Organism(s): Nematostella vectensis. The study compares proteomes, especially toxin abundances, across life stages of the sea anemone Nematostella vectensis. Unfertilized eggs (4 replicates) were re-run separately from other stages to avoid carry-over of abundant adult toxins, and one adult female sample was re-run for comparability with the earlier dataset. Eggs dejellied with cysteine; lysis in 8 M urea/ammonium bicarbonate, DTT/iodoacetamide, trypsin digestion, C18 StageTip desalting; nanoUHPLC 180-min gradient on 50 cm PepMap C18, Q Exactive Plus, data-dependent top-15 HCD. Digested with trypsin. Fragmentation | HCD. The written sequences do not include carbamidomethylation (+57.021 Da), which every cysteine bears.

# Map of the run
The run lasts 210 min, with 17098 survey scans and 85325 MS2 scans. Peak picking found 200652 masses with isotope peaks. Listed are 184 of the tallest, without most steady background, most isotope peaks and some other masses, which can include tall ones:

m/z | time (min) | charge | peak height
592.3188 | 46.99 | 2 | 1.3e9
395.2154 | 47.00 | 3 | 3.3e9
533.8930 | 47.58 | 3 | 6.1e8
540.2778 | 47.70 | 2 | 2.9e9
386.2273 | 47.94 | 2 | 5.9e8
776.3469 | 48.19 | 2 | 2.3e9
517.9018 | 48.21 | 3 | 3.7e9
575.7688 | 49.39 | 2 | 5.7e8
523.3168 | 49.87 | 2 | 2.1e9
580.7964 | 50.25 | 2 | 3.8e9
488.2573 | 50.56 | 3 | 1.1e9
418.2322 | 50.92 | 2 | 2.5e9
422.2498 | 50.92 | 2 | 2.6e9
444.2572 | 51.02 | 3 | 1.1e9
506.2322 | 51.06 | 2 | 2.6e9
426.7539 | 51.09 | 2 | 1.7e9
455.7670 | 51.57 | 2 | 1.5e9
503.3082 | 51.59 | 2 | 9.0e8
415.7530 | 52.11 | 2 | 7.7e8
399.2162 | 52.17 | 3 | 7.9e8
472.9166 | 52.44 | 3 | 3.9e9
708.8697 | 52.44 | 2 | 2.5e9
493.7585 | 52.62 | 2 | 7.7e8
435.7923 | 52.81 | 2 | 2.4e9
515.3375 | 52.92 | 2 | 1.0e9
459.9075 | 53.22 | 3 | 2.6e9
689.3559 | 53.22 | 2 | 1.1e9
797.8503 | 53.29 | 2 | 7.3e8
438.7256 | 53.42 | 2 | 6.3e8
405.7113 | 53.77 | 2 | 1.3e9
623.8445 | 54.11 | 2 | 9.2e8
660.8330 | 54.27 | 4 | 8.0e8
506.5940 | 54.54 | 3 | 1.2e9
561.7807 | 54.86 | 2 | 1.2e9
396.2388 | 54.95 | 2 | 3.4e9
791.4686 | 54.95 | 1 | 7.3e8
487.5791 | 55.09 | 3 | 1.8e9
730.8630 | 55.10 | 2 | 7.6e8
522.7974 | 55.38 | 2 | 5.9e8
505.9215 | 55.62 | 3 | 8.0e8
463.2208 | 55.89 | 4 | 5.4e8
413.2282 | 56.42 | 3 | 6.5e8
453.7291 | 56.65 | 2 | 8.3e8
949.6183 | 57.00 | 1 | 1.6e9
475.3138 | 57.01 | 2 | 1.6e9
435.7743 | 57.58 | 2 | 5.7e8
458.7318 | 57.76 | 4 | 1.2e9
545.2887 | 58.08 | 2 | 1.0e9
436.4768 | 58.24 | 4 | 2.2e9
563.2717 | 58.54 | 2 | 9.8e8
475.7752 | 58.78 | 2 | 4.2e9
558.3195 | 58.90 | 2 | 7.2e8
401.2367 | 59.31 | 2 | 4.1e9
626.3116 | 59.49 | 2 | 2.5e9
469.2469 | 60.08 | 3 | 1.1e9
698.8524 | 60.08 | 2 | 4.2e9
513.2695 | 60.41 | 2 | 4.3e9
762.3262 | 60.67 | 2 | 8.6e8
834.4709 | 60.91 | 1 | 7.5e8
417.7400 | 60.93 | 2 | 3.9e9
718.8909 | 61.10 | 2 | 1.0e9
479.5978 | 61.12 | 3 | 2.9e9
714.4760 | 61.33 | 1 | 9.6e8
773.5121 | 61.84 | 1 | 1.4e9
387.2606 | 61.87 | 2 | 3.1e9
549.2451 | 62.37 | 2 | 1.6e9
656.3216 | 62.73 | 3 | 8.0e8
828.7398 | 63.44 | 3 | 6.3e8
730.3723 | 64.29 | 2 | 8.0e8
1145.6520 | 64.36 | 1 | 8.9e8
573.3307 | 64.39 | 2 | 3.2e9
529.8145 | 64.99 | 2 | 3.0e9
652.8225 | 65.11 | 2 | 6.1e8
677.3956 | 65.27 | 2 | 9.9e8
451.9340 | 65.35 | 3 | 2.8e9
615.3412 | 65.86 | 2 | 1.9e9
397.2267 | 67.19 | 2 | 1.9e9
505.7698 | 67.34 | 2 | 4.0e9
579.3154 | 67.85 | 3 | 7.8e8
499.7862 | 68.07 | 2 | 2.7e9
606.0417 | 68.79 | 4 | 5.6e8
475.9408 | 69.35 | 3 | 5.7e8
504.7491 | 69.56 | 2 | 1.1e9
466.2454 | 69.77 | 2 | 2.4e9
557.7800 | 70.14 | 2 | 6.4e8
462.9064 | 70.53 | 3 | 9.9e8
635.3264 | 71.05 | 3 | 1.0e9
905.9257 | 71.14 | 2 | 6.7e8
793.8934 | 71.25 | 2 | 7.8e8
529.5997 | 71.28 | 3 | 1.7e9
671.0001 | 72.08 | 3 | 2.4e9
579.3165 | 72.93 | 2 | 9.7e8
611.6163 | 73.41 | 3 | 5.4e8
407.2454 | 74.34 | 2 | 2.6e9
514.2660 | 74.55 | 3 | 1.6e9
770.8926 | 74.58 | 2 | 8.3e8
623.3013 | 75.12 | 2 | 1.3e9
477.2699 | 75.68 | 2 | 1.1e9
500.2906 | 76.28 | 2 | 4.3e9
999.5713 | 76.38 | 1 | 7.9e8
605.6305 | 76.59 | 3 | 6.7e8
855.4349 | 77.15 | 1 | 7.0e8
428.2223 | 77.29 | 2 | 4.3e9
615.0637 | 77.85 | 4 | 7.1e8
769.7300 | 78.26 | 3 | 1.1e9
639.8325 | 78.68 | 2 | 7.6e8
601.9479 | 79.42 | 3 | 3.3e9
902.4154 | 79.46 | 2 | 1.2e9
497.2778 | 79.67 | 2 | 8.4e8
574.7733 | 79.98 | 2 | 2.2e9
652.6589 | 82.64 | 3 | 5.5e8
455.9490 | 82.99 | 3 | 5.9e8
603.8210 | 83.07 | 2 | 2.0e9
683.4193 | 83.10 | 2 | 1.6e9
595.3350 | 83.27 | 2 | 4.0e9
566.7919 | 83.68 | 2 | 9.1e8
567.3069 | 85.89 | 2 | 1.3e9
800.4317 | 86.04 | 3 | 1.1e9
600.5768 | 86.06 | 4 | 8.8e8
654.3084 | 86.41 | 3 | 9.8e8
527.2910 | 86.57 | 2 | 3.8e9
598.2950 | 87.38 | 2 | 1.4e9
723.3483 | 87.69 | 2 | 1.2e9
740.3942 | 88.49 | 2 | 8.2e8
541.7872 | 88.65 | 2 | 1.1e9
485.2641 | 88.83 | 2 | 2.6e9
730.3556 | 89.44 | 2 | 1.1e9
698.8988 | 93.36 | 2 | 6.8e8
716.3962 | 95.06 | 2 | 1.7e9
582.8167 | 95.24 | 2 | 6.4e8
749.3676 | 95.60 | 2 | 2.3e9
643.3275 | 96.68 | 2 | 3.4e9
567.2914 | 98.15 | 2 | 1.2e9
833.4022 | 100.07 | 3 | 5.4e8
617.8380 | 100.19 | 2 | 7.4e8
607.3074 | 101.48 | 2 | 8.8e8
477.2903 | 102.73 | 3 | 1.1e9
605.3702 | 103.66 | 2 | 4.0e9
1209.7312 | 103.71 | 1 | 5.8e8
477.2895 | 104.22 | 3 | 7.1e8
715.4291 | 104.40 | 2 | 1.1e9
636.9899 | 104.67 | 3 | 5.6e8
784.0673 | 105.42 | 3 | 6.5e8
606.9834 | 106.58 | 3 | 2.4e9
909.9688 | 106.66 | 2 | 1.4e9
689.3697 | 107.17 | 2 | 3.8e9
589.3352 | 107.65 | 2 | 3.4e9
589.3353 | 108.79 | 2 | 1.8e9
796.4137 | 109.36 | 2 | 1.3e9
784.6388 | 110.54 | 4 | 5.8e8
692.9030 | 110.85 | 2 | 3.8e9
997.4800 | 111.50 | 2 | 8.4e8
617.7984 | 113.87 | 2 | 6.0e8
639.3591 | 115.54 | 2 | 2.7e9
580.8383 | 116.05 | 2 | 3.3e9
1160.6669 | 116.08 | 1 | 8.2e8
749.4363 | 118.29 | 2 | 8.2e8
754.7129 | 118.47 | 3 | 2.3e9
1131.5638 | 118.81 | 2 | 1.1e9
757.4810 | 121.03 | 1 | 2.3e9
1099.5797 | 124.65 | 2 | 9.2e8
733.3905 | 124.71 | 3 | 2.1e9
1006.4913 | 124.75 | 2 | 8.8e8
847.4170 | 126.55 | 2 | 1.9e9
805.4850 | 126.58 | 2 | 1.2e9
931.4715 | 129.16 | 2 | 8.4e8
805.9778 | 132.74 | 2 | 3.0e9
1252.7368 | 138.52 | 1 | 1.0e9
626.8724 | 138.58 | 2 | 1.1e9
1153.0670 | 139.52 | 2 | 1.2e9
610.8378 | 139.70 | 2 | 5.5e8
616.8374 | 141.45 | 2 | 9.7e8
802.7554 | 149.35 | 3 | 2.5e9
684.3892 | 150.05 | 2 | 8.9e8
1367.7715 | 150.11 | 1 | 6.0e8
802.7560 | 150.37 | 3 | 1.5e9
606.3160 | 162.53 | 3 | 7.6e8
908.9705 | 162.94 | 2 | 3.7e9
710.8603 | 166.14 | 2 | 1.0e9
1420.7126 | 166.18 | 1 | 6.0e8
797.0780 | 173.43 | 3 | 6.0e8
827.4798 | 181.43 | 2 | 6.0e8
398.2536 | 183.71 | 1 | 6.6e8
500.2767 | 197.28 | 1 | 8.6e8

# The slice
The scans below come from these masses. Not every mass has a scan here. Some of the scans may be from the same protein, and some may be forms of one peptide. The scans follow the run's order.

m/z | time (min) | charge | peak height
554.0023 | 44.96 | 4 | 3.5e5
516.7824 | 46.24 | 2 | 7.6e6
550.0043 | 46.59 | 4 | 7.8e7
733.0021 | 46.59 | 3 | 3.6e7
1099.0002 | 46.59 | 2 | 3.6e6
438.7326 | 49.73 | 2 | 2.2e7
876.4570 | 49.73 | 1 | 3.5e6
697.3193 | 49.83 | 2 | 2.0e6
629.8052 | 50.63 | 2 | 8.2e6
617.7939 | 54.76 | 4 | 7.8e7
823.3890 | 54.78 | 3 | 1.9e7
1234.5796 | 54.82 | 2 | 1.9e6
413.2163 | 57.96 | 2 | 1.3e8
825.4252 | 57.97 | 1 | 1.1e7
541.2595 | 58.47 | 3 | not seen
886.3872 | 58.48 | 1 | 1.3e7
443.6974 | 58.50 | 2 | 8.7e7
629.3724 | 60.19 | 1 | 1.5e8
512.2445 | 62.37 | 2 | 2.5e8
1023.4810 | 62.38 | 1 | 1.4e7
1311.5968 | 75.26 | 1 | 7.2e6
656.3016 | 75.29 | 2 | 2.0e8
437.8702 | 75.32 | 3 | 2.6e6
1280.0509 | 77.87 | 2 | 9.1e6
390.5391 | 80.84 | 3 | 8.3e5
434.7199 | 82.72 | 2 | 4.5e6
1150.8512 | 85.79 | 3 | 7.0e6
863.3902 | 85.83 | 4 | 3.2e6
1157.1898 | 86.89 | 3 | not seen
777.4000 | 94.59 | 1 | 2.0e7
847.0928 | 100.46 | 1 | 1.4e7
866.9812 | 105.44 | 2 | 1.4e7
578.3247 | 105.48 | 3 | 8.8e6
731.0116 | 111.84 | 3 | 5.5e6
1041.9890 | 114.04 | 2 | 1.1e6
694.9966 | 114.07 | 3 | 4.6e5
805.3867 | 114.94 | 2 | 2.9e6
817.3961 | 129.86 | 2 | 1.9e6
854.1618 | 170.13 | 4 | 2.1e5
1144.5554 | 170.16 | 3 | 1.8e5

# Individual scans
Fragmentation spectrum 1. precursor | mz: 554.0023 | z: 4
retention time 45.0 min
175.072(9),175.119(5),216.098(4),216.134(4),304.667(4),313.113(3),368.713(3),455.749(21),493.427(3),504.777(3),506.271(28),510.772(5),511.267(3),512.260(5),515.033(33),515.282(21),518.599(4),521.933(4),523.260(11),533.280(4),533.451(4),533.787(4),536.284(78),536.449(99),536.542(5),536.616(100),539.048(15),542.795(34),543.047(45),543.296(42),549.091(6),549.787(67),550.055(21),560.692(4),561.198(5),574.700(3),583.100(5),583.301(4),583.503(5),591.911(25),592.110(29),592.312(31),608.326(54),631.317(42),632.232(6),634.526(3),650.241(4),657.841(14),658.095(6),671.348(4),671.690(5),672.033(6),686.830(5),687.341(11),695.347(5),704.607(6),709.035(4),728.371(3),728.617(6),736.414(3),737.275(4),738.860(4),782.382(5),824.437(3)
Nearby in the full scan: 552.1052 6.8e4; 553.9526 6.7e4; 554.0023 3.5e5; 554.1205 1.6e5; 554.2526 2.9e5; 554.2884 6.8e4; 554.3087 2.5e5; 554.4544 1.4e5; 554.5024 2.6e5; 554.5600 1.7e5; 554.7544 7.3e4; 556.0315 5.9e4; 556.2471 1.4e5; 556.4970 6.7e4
Assigned peaks: 175.12 [y1 +R]; 511.27 [y4 +QHA]; 608.33 [y5 +P]; 304.67 [y5(2+)]; 736.41 [y6 +K]; 368.71 [y6(2+)]; 455.75 [y8(2+) +SS]; 506.27 [y9(2+) +T]; 549.79 [y10(2+) +S]; 631.32 [y11(2+) +Y]; 695.35 [y12(2+) +Q]; 738.86 [y13(2+) +S]; 782.38 [y14(2+) +S]; 650.24 [b6]; 737.28 [b7 +S]; 686.83 [y12-NH3(2+)]; 313.11 [b3-H2O]; 561.20 [b5-H2O]; 632.23 [b6-H2O]; 175.07 [a2]
Shortlist:
* DSQM(+15.99)TASSQYSTSSKPQHAR (firm)

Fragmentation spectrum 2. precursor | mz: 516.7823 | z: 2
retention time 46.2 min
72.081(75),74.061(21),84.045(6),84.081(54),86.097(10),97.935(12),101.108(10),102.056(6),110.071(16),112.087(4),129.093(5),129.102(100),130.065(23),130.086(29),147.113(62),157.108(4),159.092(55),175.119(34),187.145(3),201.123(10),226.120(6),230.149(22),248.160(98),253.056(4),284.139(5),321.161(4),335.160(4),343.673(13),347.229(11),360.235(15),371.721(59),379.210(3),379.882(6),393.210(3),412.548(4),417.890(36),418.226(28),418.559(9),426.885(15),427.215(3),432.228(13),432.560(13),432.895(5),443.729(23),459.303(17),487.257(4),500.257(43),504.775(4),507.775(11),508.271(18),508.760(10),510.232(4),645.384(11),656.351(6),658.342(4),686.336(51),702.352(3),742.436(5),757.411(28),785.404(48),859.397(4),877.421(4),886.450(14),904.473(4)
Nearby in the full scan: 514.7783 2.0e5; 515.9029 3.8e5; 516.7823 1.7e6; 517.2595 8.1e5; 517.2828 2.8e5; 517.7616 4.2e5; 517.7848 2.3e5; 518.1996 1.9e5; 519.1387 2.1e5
Assigned peaks: 147.11 [y1 +K]; 248.16 [y2 +T]; 347.23 [y3 +V]; 500.26 [b5]; 686.34 [b6 +W]; 343.67 [b6(2+)]; 785.40 [b7 +V]; 393.21 [b7(2+)]; 886.45 [b8 +T]; 443.73 [b8(2+)]; 129.10 [y1-H2O]; 130.09 [y1-NH3]; 230.15 [y2-H2O]; 335.16 [b6-NH3(2+)]; 658.34 [a6]; 757.41 [a7]; 507.78 [p-H2O(2+)]; 508.27 [p-NH3(2+)]; 201.12 [int VT]; 72.08 [Imm-V]; 74.06 [Imm-T]; 84.05 [Imm-Q-NH3]; 84.08 [Imm-K-NH3]; 101.11 [Imm-K]; 112.09 [Imm-R-NH3]; 159.09 [Imm-W]
Shortlist:
* RGASQWVTK (good)

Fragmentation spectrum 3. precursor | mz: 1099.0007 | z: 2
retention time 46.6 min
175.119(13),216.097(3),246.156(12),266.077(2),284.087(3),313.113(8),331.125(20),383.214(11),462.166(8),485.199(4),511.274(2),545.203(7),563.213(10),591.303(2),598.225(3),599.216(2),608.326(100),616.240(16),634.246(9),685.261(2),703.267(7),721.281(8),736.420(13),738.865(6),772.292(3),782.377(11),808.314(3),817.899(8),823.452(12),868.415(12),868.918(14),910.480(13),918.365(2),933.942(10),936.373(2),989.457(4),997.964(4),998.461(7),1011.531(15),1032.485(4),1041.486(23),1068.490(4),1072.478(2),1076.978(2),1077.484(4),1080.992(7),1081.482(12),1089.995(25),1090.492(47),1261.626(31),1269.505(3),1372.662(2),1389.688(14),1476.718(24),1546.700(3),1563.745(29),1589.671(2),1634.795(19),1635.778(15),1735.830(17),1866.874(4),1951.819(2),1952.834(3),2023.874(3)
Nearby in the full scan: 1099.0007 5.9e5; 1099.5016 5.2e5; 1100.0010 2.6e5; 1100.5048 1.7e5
Compared with scan 1, this peptide measures about 15.99 Da lighter. Shared peaks include scan 1's y1, y4, y5, y6, y13(2+) and y14(2+). Shifted by that mass: scan 1's b6 to 634.25, b7 to 721.28.
Assigned peaks: 175.12 [y1 +R]; 246.16 [y2 +A]; 383.21 [y3 +H]; 511.27 [y4 +Q]; 608.33 [y5 +P]; 736.42 [y6 +K]; 823.45 [y7 +S]; 910.48 [y8 +S]; 1011.53 [y9 +T]; 1261.63 [y11 +YS]; 1389.69 [y12 +Q]; 1476.72 [y13 +S]; 738.87 [y13(2+)]; 1563.75 [y14 +S]; 782.38 [y14(2+)]; 1634.80 [y15 +A]; 817.90 [y15(2+)]; 1735.83 [y16 +T]; 868.42 [y16(2+)]; 1866.87 [y17 +M]; 933.94 [y17(2+)]; 997.96 [y18(2+) +Q]; 1041.49 [y19(2+) +S]; 331.13 [b3 +DSQ]; 462.17 [b4 +M]; 563.21 [b5 +T]; 634.25 [b6 +A]; 721.28 [b7 +S]; 808.31 [b8 +S]; 936.37 [b9 +Q]; 1589.67 [b15]; 591.30 [y5-NH3]; 1372.66 [y12-NH3]; 989.46 [y18-NH3(2+)]; 1032.49 [y19-H2O(2+)]; 313.11 [b3-H2O]; 545.20 [b5-H2O]; 616.24 [b6-H2O]; 703.27 [b7-H2O]; 918.37 [b9-H2O]; 1269.51 [b12-H2O]; 1090.00 [p-H2O(2+)]; 1090.49 [p-NH3(2+)]; 216.10 [int SQ]; 868.92 [y16(2+) 13C]; 998.46 [y18(2+) 13C]
Shortlist:
* DSQMTASSQYSTSSKPQHAR (firm)

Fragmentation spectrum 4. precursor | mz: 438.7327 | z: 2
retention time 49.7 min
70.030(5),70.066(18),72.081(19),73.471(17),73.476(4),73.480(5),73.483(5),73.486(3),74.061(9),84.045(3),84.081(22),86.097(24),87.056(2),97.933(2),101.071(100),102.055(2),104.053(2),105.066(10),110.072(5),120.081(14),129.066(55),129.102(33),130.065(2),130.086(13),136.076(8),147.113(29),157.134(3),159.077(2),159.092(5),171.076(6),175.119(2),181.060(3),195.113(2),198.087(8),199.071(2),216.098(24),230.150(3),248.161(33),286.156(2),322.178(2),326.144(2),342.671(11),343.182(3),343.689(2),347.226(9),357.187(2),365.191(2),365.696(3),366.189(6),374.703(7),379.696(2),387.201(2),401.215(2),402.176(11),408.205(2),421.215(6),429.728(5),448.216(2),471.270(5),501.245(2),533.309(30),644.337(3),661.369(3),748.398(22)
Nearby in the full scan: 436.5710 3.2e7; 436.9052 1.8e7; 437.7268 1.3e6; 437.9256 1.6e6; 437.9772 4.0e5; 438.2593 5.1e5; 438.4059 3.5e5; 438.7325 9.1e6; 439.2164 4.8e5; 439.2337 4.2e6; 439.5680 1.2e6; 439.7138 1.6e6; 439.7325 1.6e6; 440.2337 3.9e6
Compared with scan 2, this peptide measures about 156.10 Da lighter. Recurring here: that scan's y1, y2 and y3.
Assigned peaks: 147.11 [y1 +K]; 248.16 [y2 +T]; 347.23 [y3 +V]; 533.31 [y4 +W]; 661.37 [y5 +Q]; 748.40 [y6 +S]; 374.70 [y6(2+)]; 129.07 [b2 +GA]; 216.10 [b3 +S]; 129.10 [y1-H2O]; 130.09 [y1-NH3]; 230.15 [y2-H2O]; 644.34 [y5-NH3]; 322.18 [y5-H2O(2+)]; 365.70 [y6-H2O(2+)]; 366.19 [y6-NH3(2+)]; 401.22 [y7-H2O(2+)]; 198.09 [b3-H2O]; 326.14 [b4-H2O]; 101.07 [a2]; 429.73 [p-H2O(2+)]; 159.08 [int AS]; 286.16 [int WV]; 387.20 [int WVT]; 402.18 [int SQW]; 501.25 [int SQWV]; 72.08 [Imm-V]; 74.06 [Imm-T]; 84.05 [Imm-Q-NH3]; 84.08 [Imm-K-NH3]; 159.09 [Imm-W]
Shortlist:
* GASQWVTK (firm)

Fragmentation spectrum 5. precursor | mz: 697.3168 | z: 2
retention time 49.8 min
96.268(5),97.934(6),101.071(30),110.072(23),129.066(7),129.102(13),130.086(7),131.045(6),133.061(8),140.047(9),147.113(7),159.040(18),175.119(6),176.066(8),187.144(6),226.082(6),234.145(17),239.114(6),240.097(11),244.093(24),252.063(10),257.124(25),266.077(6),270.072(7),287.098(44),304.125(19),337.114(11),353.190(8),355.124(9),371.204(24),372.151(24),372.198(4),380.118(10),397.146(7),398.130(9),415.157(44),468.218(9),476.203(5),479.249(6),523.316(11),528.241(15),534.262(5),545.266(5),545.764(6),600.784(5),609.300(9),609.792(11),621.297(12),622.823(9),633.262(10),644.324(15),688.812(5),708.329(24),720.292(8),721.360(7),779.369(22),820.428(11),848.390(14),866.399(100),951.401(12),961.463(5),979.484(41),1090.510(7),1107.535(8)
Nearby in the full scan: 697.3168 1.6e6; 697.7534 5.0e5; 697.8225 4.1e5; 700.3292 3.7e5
Assigned peaks: 147.11 [y1 +K]; 234.15 [y2 +S]; 371.20 [y3 +H]; 534.26 [y4 +Y]; 621.30 [y5 +S]; 708.33 [y6 +S]; 779.37 [y7 +A]; 866.40 [y8 +S]; 979.48 [y9 +I]; 1107.54 [y10 +Q]; 159.04 [b1 +(+43.01)-D]; 287.10 [b2 +Q]; 415.16 [b3 +Q]; 528.24 [b4 +I]; 129.10 [y1-H2O]; 130.09 [y1-NH3]; 353.19 [y3-H2O]; 848.39 [y8-H2O]; 1090.51 [y10-NH3]; 545.27 [y10-H2O(2+)]; 545.76 [y10-NH3(2+)]; 609.30 [y11-H2O(2+)]; 609.79 [y11-NH3(2+)]; 270.07 [b2-NH3]; 397.15 [b3-H2O]; 398.13 [b3-NH3]; 131.05 [a1]; 688.81 [p-NH3(2+)]; 257.12 [int QQ]; 101.07 [Imm-Q]; 110.07 [Imm-H]
Shortlist:
* (+43.01)-DQQISASSYHSK (good)

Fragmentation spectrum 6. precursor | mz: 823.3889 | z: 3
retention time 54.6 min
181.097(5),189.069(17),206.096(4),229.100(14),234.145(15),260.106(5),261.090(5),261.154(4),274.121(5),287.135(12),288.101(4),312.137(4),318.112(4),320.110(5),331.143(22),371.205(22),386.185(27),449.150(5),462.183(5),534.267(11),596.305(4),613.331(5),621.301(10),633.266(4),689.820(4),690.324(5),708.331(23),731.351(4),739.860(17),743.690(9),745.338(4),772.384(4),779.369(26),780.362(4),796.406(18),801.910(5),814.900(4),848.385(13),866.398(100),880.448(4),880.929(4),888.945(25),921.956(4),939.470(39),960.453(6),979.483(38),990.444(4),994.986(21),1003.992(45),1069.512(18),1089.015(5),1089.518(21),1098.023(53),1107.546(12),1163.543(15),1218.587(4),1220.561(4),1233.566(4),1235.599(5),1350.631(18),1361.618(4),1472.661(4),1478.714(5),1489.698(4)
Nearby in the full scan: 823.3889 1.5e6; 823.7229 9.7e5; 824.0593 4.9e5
Against scan 5, the neutral mass is about 1074.53 Da heavier. Recurring here: that scan's y3, y4, y5, y6, y7, y8, y9 and y10. Moved by the same mass: scan 5's b1 to 1233.57 (b12 here), b2 to 1361.62 (b13 here).
Assigned peaks: 234.15 [y2 +SK]; 371.21 [y3 +H]; 534.27 [y4 +Y]; 621.30 [y5 +S]; 708.33 [y6 +S]; 779.37 [y7 +A]; 866.40 [y8 +S]; 979.48 [y9 +I]; 1107.55 [y10 +Q]; 1235.60 [y11 +Q]; 1350.63 [y12 +D]; 1478.71 [y13 +K]; 739.86 [y13(2+)]; 796.41 [y14(2+) +I]; 888.95 [y16(2+) +GQ]; 939.47 [y17(2+) +T]; 1003.99 [y18(2+) +E]; 1069.51 [y19(2+) +M]; 1098.02 [y20(2+) +G]; 1163.54 [y21(2+) +M]; 274.12 [b3 +AAM]; 331.14 [b4 +G]; 462.18 [b5 +M]; 990.44 [b10]; 1233.57 [b12 +KD]; 1361.62 [b13 +Q]; 745.34 [b14(2+) +Q]; 690.32 [y6-H2O]; 848.39 [y8-H2O]; 731.35 [y13-NH3(2+)]; 994.99 [y18-H2O(2+)]; 1089.02 [y20-H2O(2+)]; 1472.66 [b14-NH3]; 189.07 [int MG]; 260.11 [int AMG]; 261.09 [int ME]; 287.14 [int TGQ]; 318.11 [int GME]; 320.11 [int MGM]; 449.15 [int MGME]
Shortlist:
* AAMGMETGQIKDQQISASSYHSK (firm)

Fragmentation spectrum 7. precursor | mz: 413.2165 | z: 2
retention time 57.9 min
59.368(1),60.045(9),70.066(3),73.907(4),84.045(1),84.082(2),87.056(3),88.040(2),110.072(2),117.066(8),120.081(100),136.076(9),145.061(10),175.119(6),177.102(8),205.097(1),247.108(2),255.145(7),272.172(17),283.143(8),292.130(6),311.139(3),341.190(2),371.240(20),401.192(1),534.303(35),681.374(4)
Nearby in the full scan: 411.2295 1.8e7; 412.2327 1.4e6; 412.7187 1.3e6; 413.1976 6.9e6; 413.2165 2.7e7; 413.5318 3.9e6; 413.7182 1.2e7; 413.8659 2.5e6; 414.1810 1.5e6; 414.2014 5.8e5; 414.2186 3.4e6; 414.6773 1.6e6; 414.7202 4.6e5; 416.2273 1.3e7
Assigned peaks: 175.12 [y1 +R]; 272.17 [y2 +P]; 371.24 [y3 +V]; 534.30 [y4 +Y]; 681.37 [y5 +F]; 341.19 [y5(2+)]; 145.06 [b2 +SG]; 292.13 [b3 +F]; 255.15 [y2-NH3]; 60.05 [a1]; 117.07 [a2]; 177.10 [int GF-CO]; 205.10 [int GF]; 283.14 [int FY-CO]; 311.14 [int FY]; 70.07 [Imm-P]; 120.08 [Imm-F]; 136.08 [Imm-Y]
Shortlist:
* SGFYVPR (firm)

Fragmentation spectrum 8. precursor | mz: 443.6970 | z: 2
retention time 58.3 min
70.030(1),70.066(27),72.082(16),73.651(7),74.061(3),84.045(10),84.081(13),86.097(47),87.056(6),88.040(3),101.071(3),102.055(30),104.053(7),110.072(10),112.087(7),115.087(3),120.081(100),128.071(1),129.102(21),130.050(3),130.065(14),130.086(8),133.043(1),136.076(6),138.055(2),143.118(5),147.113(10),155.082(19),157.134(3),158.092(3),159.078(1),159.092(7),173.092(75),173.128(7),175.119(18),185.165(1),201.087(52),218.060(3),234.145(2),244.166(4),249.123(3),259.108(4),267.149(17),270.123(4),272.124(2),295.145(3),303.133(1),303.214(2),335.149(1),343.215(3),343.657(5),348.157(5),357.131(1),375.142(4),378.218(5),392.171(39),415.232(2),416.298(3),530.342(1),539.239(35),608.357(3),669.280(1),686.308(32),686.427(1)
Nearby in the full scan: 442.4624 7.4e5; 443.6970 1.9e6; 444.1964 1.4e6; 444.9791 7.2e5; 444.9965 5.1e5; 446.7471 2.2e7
Assigned peaks: 175.12 [y1 +R]; 335.15 [y2 +C]; 392.17 [y3 +G]; 539.24 [y4 +F]; 270.12 [y4(2+)]; 686.31 [y5 +F]; 343.66 [y5(2+)]; 201.09 [b2 +AE]; 348.16 [b3 +F]; 158.09 [y1-NH3]; 375.14 [y3-NH3]; 669.28 [y5-NH3]; 173.09 [a2]; 218.06 [int GC]; 267.15 [int FF-CO]; 295.15 [int FF]; 84.05 [Imm-E-H2O]; 102.06 [Imm-E]; 112.09 [Imm-R-NH3]; 120.08 [Imm-F]; 133.04 [Imm-C(cam)]
Shortlist:
* AEFFGCR (firm)

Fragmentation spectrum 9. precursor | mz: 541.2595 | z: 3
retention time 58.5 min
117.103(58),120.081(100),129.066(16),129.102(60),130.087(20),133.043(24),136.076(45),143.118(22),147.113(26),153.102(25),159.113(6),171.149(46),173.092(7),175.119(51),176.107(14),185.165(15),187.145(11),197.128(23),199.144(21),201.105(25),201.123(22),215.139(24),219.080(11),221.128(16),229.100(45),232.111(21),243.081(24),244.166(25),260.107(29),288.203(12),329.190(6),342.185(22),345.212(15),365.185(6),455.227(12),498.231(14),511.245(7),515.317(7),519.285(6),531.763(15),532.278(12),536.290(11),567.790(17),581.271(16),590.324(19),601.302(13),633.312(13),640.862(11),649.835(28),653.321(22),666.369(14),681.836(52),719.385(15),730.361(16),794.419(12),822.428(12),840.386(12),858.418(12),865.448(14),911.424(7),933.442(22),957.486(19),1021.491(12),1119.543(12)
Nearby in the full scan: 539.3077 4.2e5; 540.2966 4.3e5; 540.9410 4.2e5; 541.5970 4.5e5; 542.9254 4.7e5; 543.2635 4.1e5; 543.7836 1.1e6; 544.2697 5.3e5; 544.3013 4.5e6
Assigned peaks: 175.12 [y1 +R]; 730.36 [y6]; 858.42 [y7 +Q]; 1021.49 [y8 +Y]; 511.25 [y8(2+)]; 567.79 [y9(2+) +L]; 633.31 [y10(2+) +M]; 681.84 [y11(2+) +P]; 260.11 [b2 +VC]; 666.37 [y6-CH4SO]; 957.49 [y8-CH4SO]; 649.84 [y11-CH4SO(2+)]; 232.11 [a2]; 342.19 [int PML]; 133.04 [Imm-C(cam)]; 136.08 [Imm-Y]
Shortlist:
* VCPMLYQSHIAM(+15.99)R (firm)

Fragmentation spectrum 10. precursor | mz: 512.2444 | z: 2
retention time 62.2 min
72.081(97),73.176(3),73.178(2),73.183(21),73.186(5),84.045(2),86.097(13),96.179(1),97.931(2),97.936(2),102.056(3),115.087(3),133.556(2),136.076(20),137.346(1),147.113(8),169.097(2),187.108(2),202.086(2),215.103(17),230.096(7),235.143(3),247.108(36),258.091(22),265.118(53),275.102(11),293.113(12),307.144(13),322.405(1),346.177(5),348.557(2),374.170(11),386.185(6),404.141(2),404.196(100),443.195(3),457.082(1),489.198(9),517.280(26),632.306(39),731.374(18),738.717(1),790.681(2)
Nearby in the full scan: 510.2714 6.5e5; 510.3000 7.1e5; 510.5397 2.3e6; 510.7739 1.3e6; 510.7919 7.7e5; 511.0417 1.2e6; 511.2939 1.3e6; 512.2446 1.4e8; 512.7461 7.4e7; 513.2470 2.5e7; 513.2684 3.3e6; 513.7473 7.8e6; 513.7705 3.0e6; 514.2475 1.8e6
Assigned peaks: 147.11 [y1 +K]; 307.14 [y2 +C]; 404.20 [y3 +P]; 517.28 [y4 +L]; 632.31 [y5 +D]; 731.37 [y6 +V]; 293.11 [b2 +EY]; 386.19 [y3-H2O]; 275.10 [b2-H2O]; 374.17 [b3-H2O]; 489.20 [b4-H2O]; 102.06 [a1]; 265.12 [a2]; 187.11 [int VD-CO]; 215.10 [int VD]; 230.10 [int PC-CO]; 258.09 [int PC]; 72.08 [Imm-V]; 84.05 [Imm-E-H2O]; 86.10 [Imm-L/I]; 136.08 [Imm-Y]
Shortlist:
* EYVDLPCK (firm)

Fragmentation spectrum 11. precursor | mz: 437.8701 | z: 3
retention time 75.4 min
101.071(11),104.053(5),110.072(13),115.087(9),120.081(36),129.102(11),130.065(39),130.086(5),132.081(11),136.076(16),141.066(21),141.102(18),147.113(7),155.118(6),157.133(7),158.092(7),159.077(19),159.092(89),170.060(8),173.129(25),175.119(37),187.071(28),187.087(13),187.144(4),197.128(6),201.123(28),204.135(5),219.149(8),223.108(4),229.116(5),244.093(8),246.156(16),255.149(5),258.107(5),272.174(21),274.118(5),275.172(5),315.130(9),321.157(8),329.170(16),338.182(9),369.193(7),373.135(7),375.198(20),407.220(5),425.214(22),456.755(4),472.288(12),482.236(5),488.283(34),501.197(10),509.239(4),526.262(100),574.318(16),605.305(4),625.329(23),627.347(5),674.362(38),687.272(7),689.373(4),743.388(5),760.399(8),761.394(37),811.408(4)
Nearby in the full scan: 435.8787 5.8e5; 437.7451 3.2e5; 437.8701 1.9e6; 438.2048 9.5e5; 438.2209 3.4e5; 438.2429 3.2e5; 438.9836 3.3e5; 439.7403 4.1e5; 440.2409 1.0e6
Assigned peaks: 175.12 [y1 +R]; 338.18 [y2 +Y]; 425.21 [y3 +S]; 526.26 [y4 +T]; 625.33 [y5 +V]; 811.41 [y6 +W]; 187.07 [b2 +AD]; 258.11 [b3 +A]; 373.14 [b4 +D]; 501.20 [b5 +Q]; 687.27 [b6 +W]; 158.09 [y1-NH3]; 321.16 [y2-NH3]; 509.24 [y4-NH3]; 159.08 [a2]; 315.13 [int ADQ]; 101.07 [Imm-Q]; 136.08 [Imm-Y]; 159.09 [Imm-W]
Shortlist:
* ADADQWVTSYR (firm)

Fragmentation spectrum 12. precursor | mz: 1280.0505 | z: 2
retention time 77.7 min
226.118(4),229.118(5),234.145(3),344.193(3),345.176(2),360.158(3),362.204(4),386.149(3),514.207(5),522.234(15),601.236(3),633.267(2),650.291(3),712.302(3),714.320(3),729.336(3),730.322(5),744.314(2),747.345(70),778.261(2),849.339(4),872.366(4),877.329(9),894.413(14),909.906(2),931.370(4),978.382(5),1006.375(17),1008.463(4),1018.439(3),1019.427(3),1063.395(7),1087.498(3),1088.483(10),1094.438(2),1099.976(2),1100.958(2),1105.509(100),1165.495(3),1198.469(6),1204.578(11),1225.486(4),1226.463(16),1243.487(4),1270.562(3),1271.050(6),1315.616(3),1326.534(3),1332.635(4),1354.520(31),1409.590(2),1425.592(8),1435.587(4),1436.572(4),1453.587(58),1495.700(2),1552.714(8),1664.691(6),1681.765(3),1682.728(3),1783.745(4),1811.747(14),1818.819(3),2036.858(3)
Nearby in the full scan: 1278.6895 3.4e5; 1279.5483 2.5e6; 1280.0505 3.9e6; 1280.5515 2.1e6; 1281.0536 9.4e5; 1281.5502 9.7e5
Assigned peaks: 234.15 [y2 +SK]; 362.20 [y3 +Q]; 522.23 [y4 +C]; 650.29 [y5 +Q]; 747.35 [y6 +P]; 894.41 [y7 +F]; 2036.86 [y17]; 229.12 [b2 +VE]; 360.16 [b3 +M]; 877.33 [b7]; 1006.38 [b8 +E]; 1063.40 [b9 +G]; 1226.46 [b10 +Y]; 1354.52 [b11 +Q]; 1453.59 [b12 +V]; 1019.43 [b17(2+)]; 344.19 [y3-H2O]; 345.18 [y3-NH3]; 633.27 [y5-NH3]; 729.34 [y6-H2O]; 730.32 [y6-NH3]; 1088.48 [y9-H2O]; 1315.62 [y11-H2O]; 1435.59 [b12-H2O]; 1436.57 [b12-NH3]; 1198.47 [b20-NH3(2+)]; 849.34 [a7]; 978.38 [a8]; 1425.59 [a12]; 226.12 [int PQ]; 386.15 [int PQC]; 514.21 [int PQCQ]; 601.24 [int PQCQS]
Shortlist:
* VEMYGCHEGYQVPDFPQCQSK (good)

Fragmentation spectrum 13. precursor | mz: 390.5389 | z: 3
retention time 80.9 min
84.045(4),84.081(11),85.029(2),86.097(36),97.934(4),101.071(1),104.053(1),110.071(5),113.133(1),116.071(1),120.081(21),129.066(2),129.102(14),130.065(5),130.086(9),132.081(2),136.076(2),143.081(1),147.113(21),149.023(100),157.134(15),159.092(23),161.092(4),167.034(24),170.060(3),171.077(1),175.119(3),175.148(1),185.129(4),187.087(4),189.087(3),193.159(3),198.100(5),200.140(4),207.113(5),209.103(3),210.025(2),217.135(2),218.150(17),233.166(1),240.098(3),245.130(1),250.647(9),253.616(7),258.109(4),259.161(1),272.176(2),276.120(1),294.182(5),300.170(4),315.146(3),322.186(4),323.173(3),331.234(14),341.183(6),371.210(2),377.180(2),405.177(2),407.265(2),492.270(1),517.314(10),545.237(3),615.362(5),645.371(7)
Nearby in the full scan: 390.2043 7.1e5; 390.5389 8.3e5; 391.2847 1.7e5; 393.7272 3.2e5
Assigned peaks: 147.11 [y1 +K]; 218.15 [y2 +A]; 331.23 [y3 +L]; 517.31 [y4 +W]; 259.16 [y4(2+)]; 645.37 [y6 +GA]; 189.09 [b2 +TS]; 276.12 [b3 +S]; 129.10 [y1-H2O]; 130.09 [y1-NH3]; 200.14 [y2-H2O]; 250.65 [y4-NH3(2+)]; 171.08 [b2-H2O]; 258.11 [b3-H2O]; 405.18 [b4-H2O]; 161.09 [a2]; 315.15 [int GAW]; 371.21 [int AWL]; 377.18 [int FTGA]; 84.08 [Imm-K-NH3]; 86.10 [Imm-L/I]; 120.08 [Imm-F]; 159.09 [Imm-W]
Shortlist:
* TSSFTGAWLAK via the M+1 peak (firm)

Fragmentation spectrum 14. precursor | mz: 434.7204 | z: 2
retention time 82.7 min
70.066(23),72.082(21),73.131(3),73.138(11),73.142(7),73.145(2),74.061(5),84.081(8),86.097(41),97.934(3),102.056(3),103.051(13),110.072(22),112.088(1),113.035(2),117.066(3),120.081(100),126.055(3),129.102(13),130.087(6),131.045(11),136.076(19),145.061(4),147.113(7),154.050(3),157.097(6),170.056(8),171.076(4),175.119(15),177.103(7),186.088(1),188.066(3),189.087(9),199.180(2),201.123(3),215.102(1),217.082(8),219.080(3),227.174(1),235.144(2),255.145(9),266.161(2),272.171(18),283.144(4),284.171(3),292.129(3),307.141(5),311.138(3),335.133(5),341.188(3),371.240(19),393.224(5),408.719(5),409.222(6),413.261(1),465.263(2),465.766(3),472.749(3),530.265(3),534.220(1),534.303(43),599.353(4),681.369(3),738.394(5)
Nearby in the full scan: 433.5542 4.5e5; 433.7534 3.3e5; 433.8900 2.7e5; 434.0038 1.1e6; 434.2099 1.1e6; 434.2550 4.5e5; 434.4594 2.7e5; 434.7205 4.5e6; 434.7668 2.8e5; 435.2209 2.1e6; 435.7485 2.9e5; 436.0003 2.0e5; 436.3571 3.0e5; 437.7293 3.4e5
Against scan 7, this peptide measures about 43.01 Da heavier. The peaks in common include scan 7's y1, y2, y3, y4, y5 and y5(2+). Shifted by that mass: scan 7's b2 to 188.07, b3 to 335.13.
Assigned peaks: 175.12 [y1 +R]; 272.17 [y2 +P]; 371.24 [y3 +V]; 534.30 [y4 +Y]; 681.37 [y5 +F]; 341.19 [y5(2+)]; 738.39 [y6 +G]; 131.05 [b1 +(+43.01)-S]; 188.07 [b2 +G]; 335.13 [b3 +F]; 255.15 [y2-NH3]; 170.06 [b2-H2O]; 103.05 [a1]; 307.14 [a3]; 283.14 [int FY-CO]; 311.14 [int FY]; 70.07 [Imm-P]; 72.08 [Imm-V]; 112.09 [Imm-R-NH3]; 120.08 [Imm-F]; 136.08 [Imm-Y]
Shortlist:
* (+43.01)-SGFYVPR (good)

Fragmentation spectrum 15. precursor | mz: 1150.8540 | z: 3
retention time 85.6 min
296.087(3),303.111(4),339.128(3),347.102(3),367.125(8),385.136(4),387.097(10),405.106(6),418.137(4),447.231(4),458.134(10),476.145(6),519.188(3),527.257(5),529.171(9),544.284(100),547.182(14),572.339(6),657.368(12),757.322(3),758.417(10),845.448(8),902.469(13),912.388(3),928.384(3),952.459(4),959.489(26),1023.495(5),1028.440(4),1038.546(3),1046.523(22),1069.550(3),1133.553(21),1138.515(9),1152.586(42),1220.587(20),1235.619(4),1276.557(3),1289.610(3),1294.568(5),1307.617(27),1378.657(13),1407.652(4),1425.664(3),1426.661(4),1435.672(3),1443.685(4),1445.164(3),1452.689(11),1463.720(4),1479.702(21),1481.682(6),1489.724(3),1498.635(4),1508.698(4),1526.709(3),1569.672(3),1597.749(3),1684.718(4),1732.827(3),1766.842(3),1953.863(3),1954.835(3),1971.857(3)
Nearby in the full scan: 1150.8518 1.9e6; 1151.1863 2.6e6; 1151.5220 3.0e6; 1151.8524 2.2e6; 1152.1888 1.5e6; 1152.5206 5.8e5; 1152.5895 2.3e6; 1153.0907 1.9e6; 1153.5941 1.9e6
Assigned peaks: 447.23 [y4]; 544.28 [y5 +P]; 657.37 [y6 +L]; 758.42 [y7 +T]; 845.45 [y8 +S]; 902.47 [y9 +G]; 959.49 [y10 +G]; 1046.52 [y11 +S]; 1133.55 [y12 +S]; 1220.59 [y13 +S]; 1307.62 [y14 +S]; 1378.66 [y15 +A]; 1479.70 [y16 +T]; 1766.84 [y19 +SSI]; 1452.69 [y30(2+)]; 405.11 [b3 +EDC]; 476.15 [b4 +A]; 547.18 [b5 +A]; 757.32 [b7 +PL]; 1498.64 [b14]; 1569.67 [b15 +A]; 1971.86 [b19]; 527.26 [y5-NH3]; 1289.61 [y14-H2O]; 1443.69 [y30-H2O(2+)]; 387.10 [b3-H2O]; 458.13 [b4-H2O]; 529.17 [b5-H2O]; 519.19 [a5]; 303.11 [int CAA]; 347.10 [int DCA]; 418.14 [int DCAA]
Shortlist:
* EDCAAPLGMTDHSIADSSITASSSSGGSTLPSQGR (firm)

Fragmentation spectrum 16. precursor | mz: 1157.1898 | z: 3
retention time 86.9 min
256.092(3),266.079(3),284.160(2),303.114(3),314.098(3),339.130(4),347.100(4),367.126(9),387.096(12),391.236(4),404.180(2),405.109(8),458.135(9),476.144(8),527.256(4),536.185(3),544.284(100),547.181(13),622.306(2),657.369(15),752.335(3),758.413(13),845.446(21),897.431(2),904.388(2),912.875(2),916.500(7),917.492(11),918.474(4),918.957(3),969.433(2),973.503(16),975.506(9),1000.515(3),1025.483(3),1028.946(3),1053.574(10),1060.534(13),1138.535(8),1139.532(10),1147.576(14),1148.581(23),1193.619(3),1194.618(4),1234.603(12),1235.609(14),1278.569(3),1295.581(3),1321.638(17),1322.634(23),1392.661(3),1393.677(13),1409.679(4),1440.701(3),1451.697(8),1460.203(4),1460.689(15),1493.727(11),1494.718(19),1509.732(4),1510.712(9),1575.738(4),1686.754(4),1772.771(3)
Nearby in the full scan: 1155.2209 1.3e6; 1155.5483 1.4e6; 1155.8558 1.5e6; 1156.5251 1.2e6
Assigned peaks: 544.28 [y5]; 657.37 [y6 +L]; 758.41 [y7 +T]; 845.45 [y8 +S]; 1460.69 [y30(2+)]; 405.11 [b3 +EDC]; 476.14 [b4 +A]; 547.18 [b5 +A]; 527.26 [y5-NH3]; 387.10 [b3-H2O]; 458.14 [b4-H2O]; 303.11 [int CAA]; 347.10 [int DCA]
Shortlist:
* EDCAAPLGM(+15.99)TDHSIADSSITASSSSGGSTLPSQGR via the M+3 peak (tentative)

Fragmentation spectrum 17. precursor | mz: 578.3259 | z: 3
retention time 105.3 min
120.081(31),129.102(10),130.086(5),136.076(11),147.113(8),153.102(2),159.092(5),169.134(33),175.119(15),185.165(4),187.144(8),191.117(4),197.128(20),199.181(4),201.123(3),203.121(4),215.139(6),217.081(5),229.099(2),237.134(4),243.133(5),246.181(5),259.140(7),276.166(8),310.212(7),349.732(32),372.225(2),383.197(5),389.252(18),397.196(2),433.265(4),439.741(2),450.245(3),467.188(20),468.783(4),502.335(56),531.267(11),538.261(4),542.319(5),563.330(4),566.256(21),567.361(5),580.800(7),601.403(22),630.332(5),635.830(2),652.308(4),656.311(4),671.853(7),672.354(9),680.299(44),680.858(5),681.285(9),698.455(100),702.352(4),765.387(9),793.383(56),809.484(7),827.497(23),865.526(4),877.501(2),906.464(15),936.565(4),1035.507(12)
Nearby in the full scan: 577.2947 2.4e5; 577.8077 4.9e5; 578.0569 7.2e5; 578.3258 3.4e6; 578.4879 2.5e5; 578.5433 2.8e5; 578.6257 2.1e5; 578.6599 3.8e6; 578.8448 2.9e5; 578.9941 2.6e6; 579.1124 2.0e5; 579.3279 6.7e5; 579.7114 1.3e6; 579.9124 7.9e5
Assigned peaks: 175.12 [y1 +R]; 276.17 [y2 +T]; 389.25 [y3 +I]; 502.34 [y4 +I]; 601.40 [y5 +V]; 698.46 [y6 +P]; 349.73 [y6(2+)]; 827.50 [y7 +E]; 467.19 [b4]; 566.26 [b5 +V]; 680.30 [b6 +N]; 793.38 [b7 +I]; 397.20 [b7(2+)]; 906.46 [b8 +L]; 1035.51 [b9 +E]; 259.14 [y2-NH3]; 372.23 [y3-NH3]; 538.26 [a5]; 652.31 [a6]; 765.39 [a7]; 169.13 [int PV-CO]; 187.14 [int IT-CO]; 197.13 [int PV]; 215.14 [int IT]; 237.13 [int VH]; 243.13 [int LE]; 310.21 [int PVI]; 450.25 [int VHVN]
Shortlist:
* DDVHVNILEPVIITR (firm)

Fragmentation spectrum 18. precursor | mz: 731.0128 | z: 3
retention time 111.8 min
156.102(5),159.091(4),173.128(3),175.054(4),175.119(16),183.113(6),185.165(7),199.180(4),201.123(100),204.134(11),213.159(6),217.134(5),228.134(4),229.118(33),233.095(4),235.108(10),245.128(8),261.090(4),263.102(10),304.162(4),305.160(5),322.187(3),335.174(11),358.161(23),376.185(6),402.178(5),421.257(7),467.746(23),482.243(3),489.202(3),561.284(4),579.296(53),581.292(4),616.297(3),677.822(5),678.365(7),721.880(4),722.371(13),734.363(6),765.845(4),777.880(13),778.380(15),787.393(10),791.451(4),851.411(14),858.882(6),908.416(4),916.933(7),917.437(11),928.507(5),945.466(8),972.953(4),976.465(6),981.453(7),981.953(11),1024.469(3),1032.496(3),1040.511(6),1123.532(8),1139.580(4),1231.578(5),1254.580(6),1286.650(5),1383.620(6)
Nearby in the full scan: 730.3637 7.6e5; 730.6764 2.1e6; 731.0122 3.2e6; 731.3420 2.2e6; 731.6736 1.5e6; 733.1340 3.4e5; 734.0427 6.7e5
Assigned peaks: 204.13 [y2 +GK]; 335.17 [y3 +M]; 482.24 [y4 +F]; 579.30 [y5 +P]; 678.37 [y6 +V]; 791.45 [y7 +L]; 928.51 [y8 +H]; 677.82 [y11(2+) +CEH]; 734.36 [y12(2+) +L]; 777.88 [y13(2+) +S]; 851.41 [y14(2+) +F]; 916.93 [y15(2+) +M]; 981.45 [y16(2+) +E]; 229.12 [b2 +DI]; 358.16 [b3 +E]; 489.20 [b4 +M]; 908.42 [y15-NH3(2+)]; 972.95 [y16-NH3(2+)]; 201.12 [a2]; 185.17 [int LV-CO]; 213.16 [int LV]; 217.13 [int PF-CO]; 233.10 [int EM-CO]; 235.11 [int FS]; 245.13 [int PF]; 261.09 [int EM]; 778.38 [y13(2+) 13C]; 917.44 [y15(2+) 13C]; 981.95 [y16(2+) 13C]
Shortlist:
* DIEMFSLCEHHLVPFMGK via the M+1 peak (good)

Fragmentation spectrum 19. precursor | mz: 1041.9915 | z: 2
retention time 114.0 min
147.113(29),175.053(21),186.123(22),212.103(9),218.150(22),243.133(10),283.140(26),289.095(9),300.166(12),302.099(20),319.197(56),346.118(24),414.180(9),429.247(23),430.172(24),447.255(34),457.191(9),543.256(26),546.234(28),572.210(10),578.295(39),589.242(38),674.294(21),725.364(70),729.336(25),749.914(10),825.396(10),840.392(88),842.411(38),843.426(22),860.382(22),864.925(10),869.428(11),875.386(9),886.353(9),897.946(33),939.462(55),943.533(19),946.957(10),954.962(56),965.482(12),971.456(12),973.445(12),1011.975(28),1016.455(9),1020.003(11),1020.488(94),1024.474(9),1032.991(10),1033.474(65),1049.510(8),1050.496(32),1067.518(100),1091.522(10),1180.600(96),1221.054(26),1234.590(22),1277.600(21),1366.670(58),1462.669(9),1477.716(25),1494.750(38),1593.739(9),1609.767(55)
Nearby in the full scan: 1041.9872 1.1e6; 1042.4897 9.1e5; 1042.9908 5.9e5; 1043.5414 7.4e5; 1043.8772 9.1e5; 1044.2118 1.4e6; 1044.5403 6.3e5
Assigned peaks: 147.11 [y1 +K]; 218.15 [y2 +A]; 319.20 [y3 +T]; 447.26 [y4 +Q]; 578.30 [y5 +M]; 725.36 [y6 +F]; 840.39 [y7 +D]; 939.46 [y8 +V]; 1067.52 [y9 +Q]; 1180.60 [y10 +I]; 1366.67 [y11 +W]; 1494.75 [y12 +Q]; 1609.77 [y13 +D]; 869.43 [y14(2+) +K]; 897.95 [y15(2+) +G]; 954.96 [y16(2+) +N]; 175.05 [b1 +(+43.01)-M]; 289.10 [b2 +N]; 346.12 [b3 +G]; 589.24 [b5 +KD]; 1016.46 [b8 +QWI]; 429.25 [y4-H2O]; 1049.51 [y9-H2O]; 1050.50 [y9-NH3]; 1477.72 [y12-NH3]; 457.19 [b4-NH3]; 572.21 [b5-NH3]; 886.35 [b7-NH3]; 1032.99 [p-H2O(2+)]; 1033.47 [p-NH3(2+)]; 186.12 [int GK]; 300.17 [int NGK]; 430.17 [int DQW]; 543.26 [int DQWI]
Shortlist:
* (+43.01)-MNGKDQWIQVDFMQTAK (good)

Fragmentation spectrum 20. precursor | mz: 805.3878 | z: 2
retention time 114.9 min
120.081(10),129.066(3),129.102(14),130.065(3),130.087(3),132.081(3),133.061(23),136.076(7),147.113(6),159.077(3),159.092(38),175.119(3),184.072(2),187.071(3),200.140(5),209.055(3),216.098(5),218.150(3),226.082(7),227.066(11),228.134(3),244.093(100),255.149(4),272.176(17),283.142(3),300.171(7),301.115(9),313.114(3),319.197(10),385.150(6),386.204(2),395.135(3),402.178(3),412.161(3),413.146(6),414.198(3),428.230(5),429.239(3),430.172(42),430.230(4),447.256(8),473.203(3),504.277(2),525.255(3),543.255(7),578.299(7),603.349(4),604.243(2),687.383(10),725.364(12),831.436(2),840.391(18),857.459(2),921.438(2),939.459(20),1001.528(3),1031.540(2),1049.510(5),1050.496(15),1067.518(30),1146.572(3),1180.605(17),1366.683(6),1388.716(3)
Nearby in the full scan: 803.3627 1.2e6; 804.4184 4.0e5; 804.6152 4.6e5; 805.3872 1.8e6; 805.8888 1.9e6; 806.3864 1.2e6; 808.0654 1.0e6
Against scan 19, this peptide measures about 473.21 Da lighter. Recurring here: that scan's y4, y5, y6, y7, y8, y9, y10 and y11. Moved by the same mass: scan 19's b8 to 543.26 (b4 here).
Assigned peaks: 147.11 [y1 +K]; 218.15 [y2 +A]; 319.20 [y3 +T]; 447.26 [y4 +Q]; 578.30 [y5 +M]; 725.36 [y6 +F]; 840.39 [y7 +D]; 939.46 [y8 +V]; 1067.52 [y9 +Q]; 1180.61 [y10 +I]; 1366.68 [y11 +W]; 244.09 [b2 +DQ]; 430.17 [b3 +W]; 543.26 [b4 +I]; 129.10 [y1-H2O]; 130.09 [y1-NH3]; 200.14 [y2-H2O]; 430.23 [y4-NH3]; 1049.51 [y9-H2O]; 1050.50 [y9-NH3]; 226.08 [b2-H2O]; 227.07 [b2-NH3]; 412.16 [b3-H2O]; 413.15 [b3-NH3]; 216.10 [a2]; 402.18 [a3]; 228.13 [int QV]; 272.18 [int WI-CO]; 300.17 [int WI]; 428.23 [int QWI]; 120.08 [Imm-F]; 159.09 [Imm-W]
Shortlist:
* DQWIQVDFMQTAK (firm)

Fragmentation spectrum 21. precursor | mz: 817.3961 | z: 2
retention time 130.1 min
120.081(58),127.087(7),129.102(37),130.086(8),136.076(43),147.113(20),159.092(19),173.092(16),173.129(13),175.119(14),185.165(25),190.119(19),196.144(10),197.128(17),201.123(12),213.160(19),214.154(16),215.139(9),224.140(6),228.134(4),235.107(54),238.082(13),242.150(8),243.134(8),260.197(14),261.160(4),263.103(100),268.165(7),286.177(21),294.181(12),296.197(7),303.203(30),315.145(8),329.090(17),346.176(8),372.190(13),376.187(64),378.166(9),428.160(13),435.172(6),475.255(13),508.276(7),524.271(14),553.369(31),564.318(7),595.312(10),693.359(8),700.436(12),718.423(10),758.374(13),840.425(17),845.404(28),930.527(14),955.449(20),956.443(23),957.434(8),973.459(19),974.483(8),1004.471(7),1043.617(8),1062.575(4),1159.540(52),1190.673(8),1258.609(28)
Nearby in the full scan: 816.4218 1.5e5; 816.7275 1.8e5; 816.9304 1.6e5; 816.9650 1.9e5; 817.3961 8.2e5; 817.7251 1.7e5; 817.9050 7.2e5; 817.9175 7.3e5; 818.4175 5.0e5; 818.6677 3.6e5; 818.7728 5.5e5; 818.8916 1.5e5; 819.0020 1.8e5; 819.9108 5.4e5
Assigned peaks: 147.11 [y1 +K]; 294.18 [y2 +F]; 524.27 [y4 +TE]; 595.31 [y5 +A]; 758.37 [y6 +Y]; 845.40 [y7 +S]; 973.46 [y8 +Q]; 1159.54 [y9 +W]; 1258.61 [y10 +V]; 263.10 [b2 +DF]; 376.19 [b3 +I]; 475.26 [b4 +V]; 129.10 [y1-H2O]; 130.09 [y1-NH3]; 955.45 [y8-H2O]; 956.44 [y8-NH3]; 235.11 [a2]; 173.09 [int AT]; 185.17 [int IV-CO]; 213.16 [int IV]; 261.16 [int FI]; 315.15 [int WQ]; 378.17 [int TEF]; 120.08 [Imm-F]; 136.08 [Imm-Y]; 159.09 [Imm-W]
Shortlist:
* DFIVWQSYATEFK (firm)

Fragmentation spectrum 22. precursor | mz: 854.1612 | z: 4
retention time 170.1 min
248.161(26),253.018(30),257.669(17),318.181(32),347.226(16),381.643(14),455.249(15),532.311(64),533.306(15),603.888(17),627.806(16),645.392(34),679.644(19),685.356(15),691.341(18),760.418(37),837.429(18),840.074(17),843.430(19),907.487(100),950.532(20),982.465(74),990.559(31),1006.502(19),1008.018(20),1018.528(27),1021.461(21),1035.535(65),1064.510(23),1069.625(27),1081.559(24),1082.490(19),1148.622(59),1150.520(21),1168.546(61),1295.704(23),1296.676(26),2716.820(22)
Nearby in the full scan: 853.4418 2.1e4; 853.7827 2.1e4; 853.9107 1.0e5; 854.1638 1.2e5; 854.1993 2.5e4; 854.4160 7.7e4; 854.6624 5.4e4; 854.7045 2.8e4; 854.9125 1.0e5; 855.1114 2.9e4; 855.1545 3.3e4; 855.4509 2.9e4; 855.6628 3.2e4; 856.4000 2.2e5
Assigned peaks: 248.16 [y2 +TK]; 347.23 [y3 +V]; 532.31 [y5 +GQ]; 645.39 [y6 +L]; 760.42 [y7 +D]; 907.49 [y8 +F]; 1035.54 [y9 +Q]; 1148.62 [y10 +L]; 1295.70 [y11 +F]; 691.34 [b7]; 982.47 [b10 +YGA]; 1168.55 [b11 +W]; 1018.53 [y9-NH3]; 1150.52 [b11-H2O]
Shortlist:
* LYTQAGGYGAWMASVNDGFQFLQFDLGQVTK via the M+1 peak (tentative)
* LYTQAGGYGAWMASVN(+0.98)DGFQFLQFDLGQVTK (speculative)

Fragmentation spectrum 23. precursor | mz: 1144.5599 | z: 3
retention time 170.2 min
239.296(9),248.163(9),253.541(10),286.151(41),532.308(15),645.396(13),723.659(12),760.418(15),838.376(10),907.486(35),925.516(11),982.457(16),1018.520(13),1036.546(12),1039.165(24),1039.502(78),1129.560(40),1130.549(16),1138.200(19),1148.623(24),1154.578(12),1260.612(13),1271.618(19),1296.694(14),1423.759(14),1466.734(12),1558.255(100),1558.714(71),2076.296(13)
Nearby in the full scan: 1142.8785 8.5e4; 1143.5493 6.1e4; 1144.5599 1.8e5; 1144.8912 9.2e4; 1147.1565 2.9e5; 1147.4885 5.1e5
Assigned peaks: 248.16 [y2 +TK]; 532.31 [y5 +GQV]; 645.40 [y6 +L]; 760.42 [y7 +D]; 907.49 [y8 +F]; 1148.62 [y10 +LQ]; 1423.76 [y12 +QF]; 982.46 [b10]; 1018.52 [y9-NH3]
Shortlist:
* LYTQAGGYGAWM(+15.99)ASVNDGFQFLQFDLGQVTK via the M+3 peak (fair)
* LYTQAGGYGAW(+15.99)MASVNDGFQFLQFDLGQVTK via the M+3 peak (speculative)
* LYTQAGGYGAWM(+15.99)ASVN(+0.98)DGFQFLQFDLGQVTK via the M+2 peak (speculative)

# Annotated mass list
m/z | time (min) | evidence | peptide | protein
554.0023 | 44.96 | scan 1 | DSQM(+15.99)TASSQYSTSSKPQHAR | a variant or close relative of Uncharacterized protein (A7SV43)
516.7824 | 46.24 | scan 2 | RGASQWVTK | Uncharacterized protein (A7SV43)
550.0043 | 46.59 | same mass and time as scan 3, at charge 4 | DSQMTASSQYSTSSKPQHAR | a variant or close relative of Uncharacterized protein (A7SV43)
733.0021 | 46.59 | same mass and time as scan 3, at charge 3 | DSQMTASSQYSTSSKPQHAR | a variant or close relative of Uncharacterized protein (A7SV43)
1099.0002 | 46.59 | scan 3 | DSQMTASSQYSTSSKPQHAR | a variant or close relative of Uncharacterized protein (A7SV43)
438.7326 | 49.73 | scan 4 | GASQWVTK | Uncharacterized protein (A7SV43)
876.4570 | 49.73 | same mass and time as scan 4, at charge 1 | GASQWVTK | Uncharacterized protein (A7SV43)
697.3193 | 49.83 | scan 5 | (+43.01)-DQQISASSYHSK | Uncharacterized protein (A7SV43)
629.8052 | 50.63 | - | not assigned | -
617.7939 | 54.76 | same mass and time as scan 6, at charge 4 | AAMGMETGQIKDQQISASSYHSK | Uncharacterized protein (A7SV43)
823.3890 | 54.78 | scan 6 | AAMGMETGQIKDQQISASSYHSK | Uncharacterized protein (A7SV43)
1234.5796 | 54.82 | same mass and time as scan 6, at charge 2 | AAMGMETGQIKDQQISASSYHSK | Uncharacterized protein (A7SV43)
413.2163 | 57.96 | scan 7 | SGFYVPR | Uncharacterized protein (A7SV43)
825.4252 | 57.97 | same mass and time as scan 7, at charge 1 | SGFYVPR | Uncharacterized protein (A7SV43)
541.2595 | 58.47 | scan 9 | VCPMLYQSHIAM(+15.99)R | Uncharacterized protein (A7SV43)
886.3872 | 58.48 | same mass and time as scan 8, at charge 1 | AEFFGCR | Uncharacterized protein (A7SV43)
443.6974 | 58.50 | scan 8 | AEFFGCR | Uncharacterized protein (A7SV43)
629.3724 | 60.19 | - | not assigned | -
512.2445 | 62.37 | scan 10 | EYVDLPCK | Uncharacterized protein (A7SV43)
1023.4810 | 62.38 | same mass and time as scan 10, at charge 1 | EYVDLPCK | Uncharacterized protein (A7SV43)
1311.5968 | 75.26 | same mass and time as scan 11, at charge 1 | ADADQWVTSYR | Uncharacterized protein (A7SV43)
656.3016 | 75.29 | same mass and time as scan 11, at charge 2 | ADADQWVTSYR | Uncharacterized protein (A7SV43)
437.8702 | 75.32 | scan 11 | ADADQWVTSYR | Uncharacterized protein (A7SV43)
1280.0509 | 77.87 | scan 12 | VEMYGCHEGYQVPDFPQCQSK | Uncharacterized protein (A7SV43)
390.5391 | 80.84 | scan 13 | TSSFTGAWLAK via the M+1 peak | Uncharacterized protein (A7SV43)
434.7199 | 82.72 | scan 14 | (+43.01)-SGFYVPR | Uncharacterized protein (A7SV43)
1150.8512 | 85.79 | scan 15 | EDCAAPLGMTDHSIADSSITASSSSGGSTLPSQGR | Uncharacterized protein (A7SV43)
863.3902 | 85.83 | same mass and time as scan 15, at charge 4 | EDCAAPLGMTDHSIADSSITASSSSGGSTLPSQGR | Uncharacterized protein (A7SV43)
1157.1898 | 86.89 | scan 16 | EDCAAPLGM(+15.99)TDHSIADSSITASSSSGGSTLPSQGR via the M+3 peak (uncertain) | Uncharacterized protein (A7SV43), if the peptide is right
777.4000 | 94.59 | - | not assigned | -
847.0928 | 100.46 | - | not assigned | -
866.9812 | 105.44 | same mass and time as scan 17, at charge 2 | DDVHVNILEPVIITR | Uncharacterized protein (A7SV43)
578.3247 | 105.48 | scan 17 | DDVHVNILEPVIITR | Uncharacterized protein (A7SV43)
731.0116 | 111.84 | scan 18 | DIEMFSLCEHHLVPFMGK via the M+1 peak | GTP cyclohydrolase 1 (A7RNY6)
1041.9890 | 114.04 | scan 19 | (+43.01)-MNGKDQWIQVDFMQTAK | Uncharacterized protein (A7SV43)
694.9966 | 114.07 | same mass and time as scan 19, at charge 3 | (+43.01)-MNGKDQWIQVDFMQTAK | Uncharacterized protein (A7SV43)
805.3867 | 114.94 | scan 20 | DQWIQVDFMQTAK | Uncharacterized protein (A7SV43)
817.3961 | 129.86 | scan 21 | DFIVWQSYATEFK | Uncharacterized protein (A7SV43)
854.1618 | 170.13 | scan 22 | LYTQAGGYGAWMASVNDGFQFLQFDLGQVTK via the M+1 peak (uncertain) | Uncharacterized protein (A7SV43)
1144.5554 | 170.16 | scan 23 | LYTQAGGYGAWM(+15.99)ASVNDGFQFLQFDLGQVTK via the M+3 peak (modification uncertain) | Uncharacterized protein (A7SV43)

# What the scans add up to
- Scans 1, 2, 3, 4, 5, 6, 7, 8, 9, 10, 11, 12, 13, 14, 15, 17, 19, 20, 21, 22 and 23: 18 peptides of Uncharacterized protein (NEMVEDRAFT_v1g247592, A7SV43) or of its close relatives. Scan 16 may belong here too.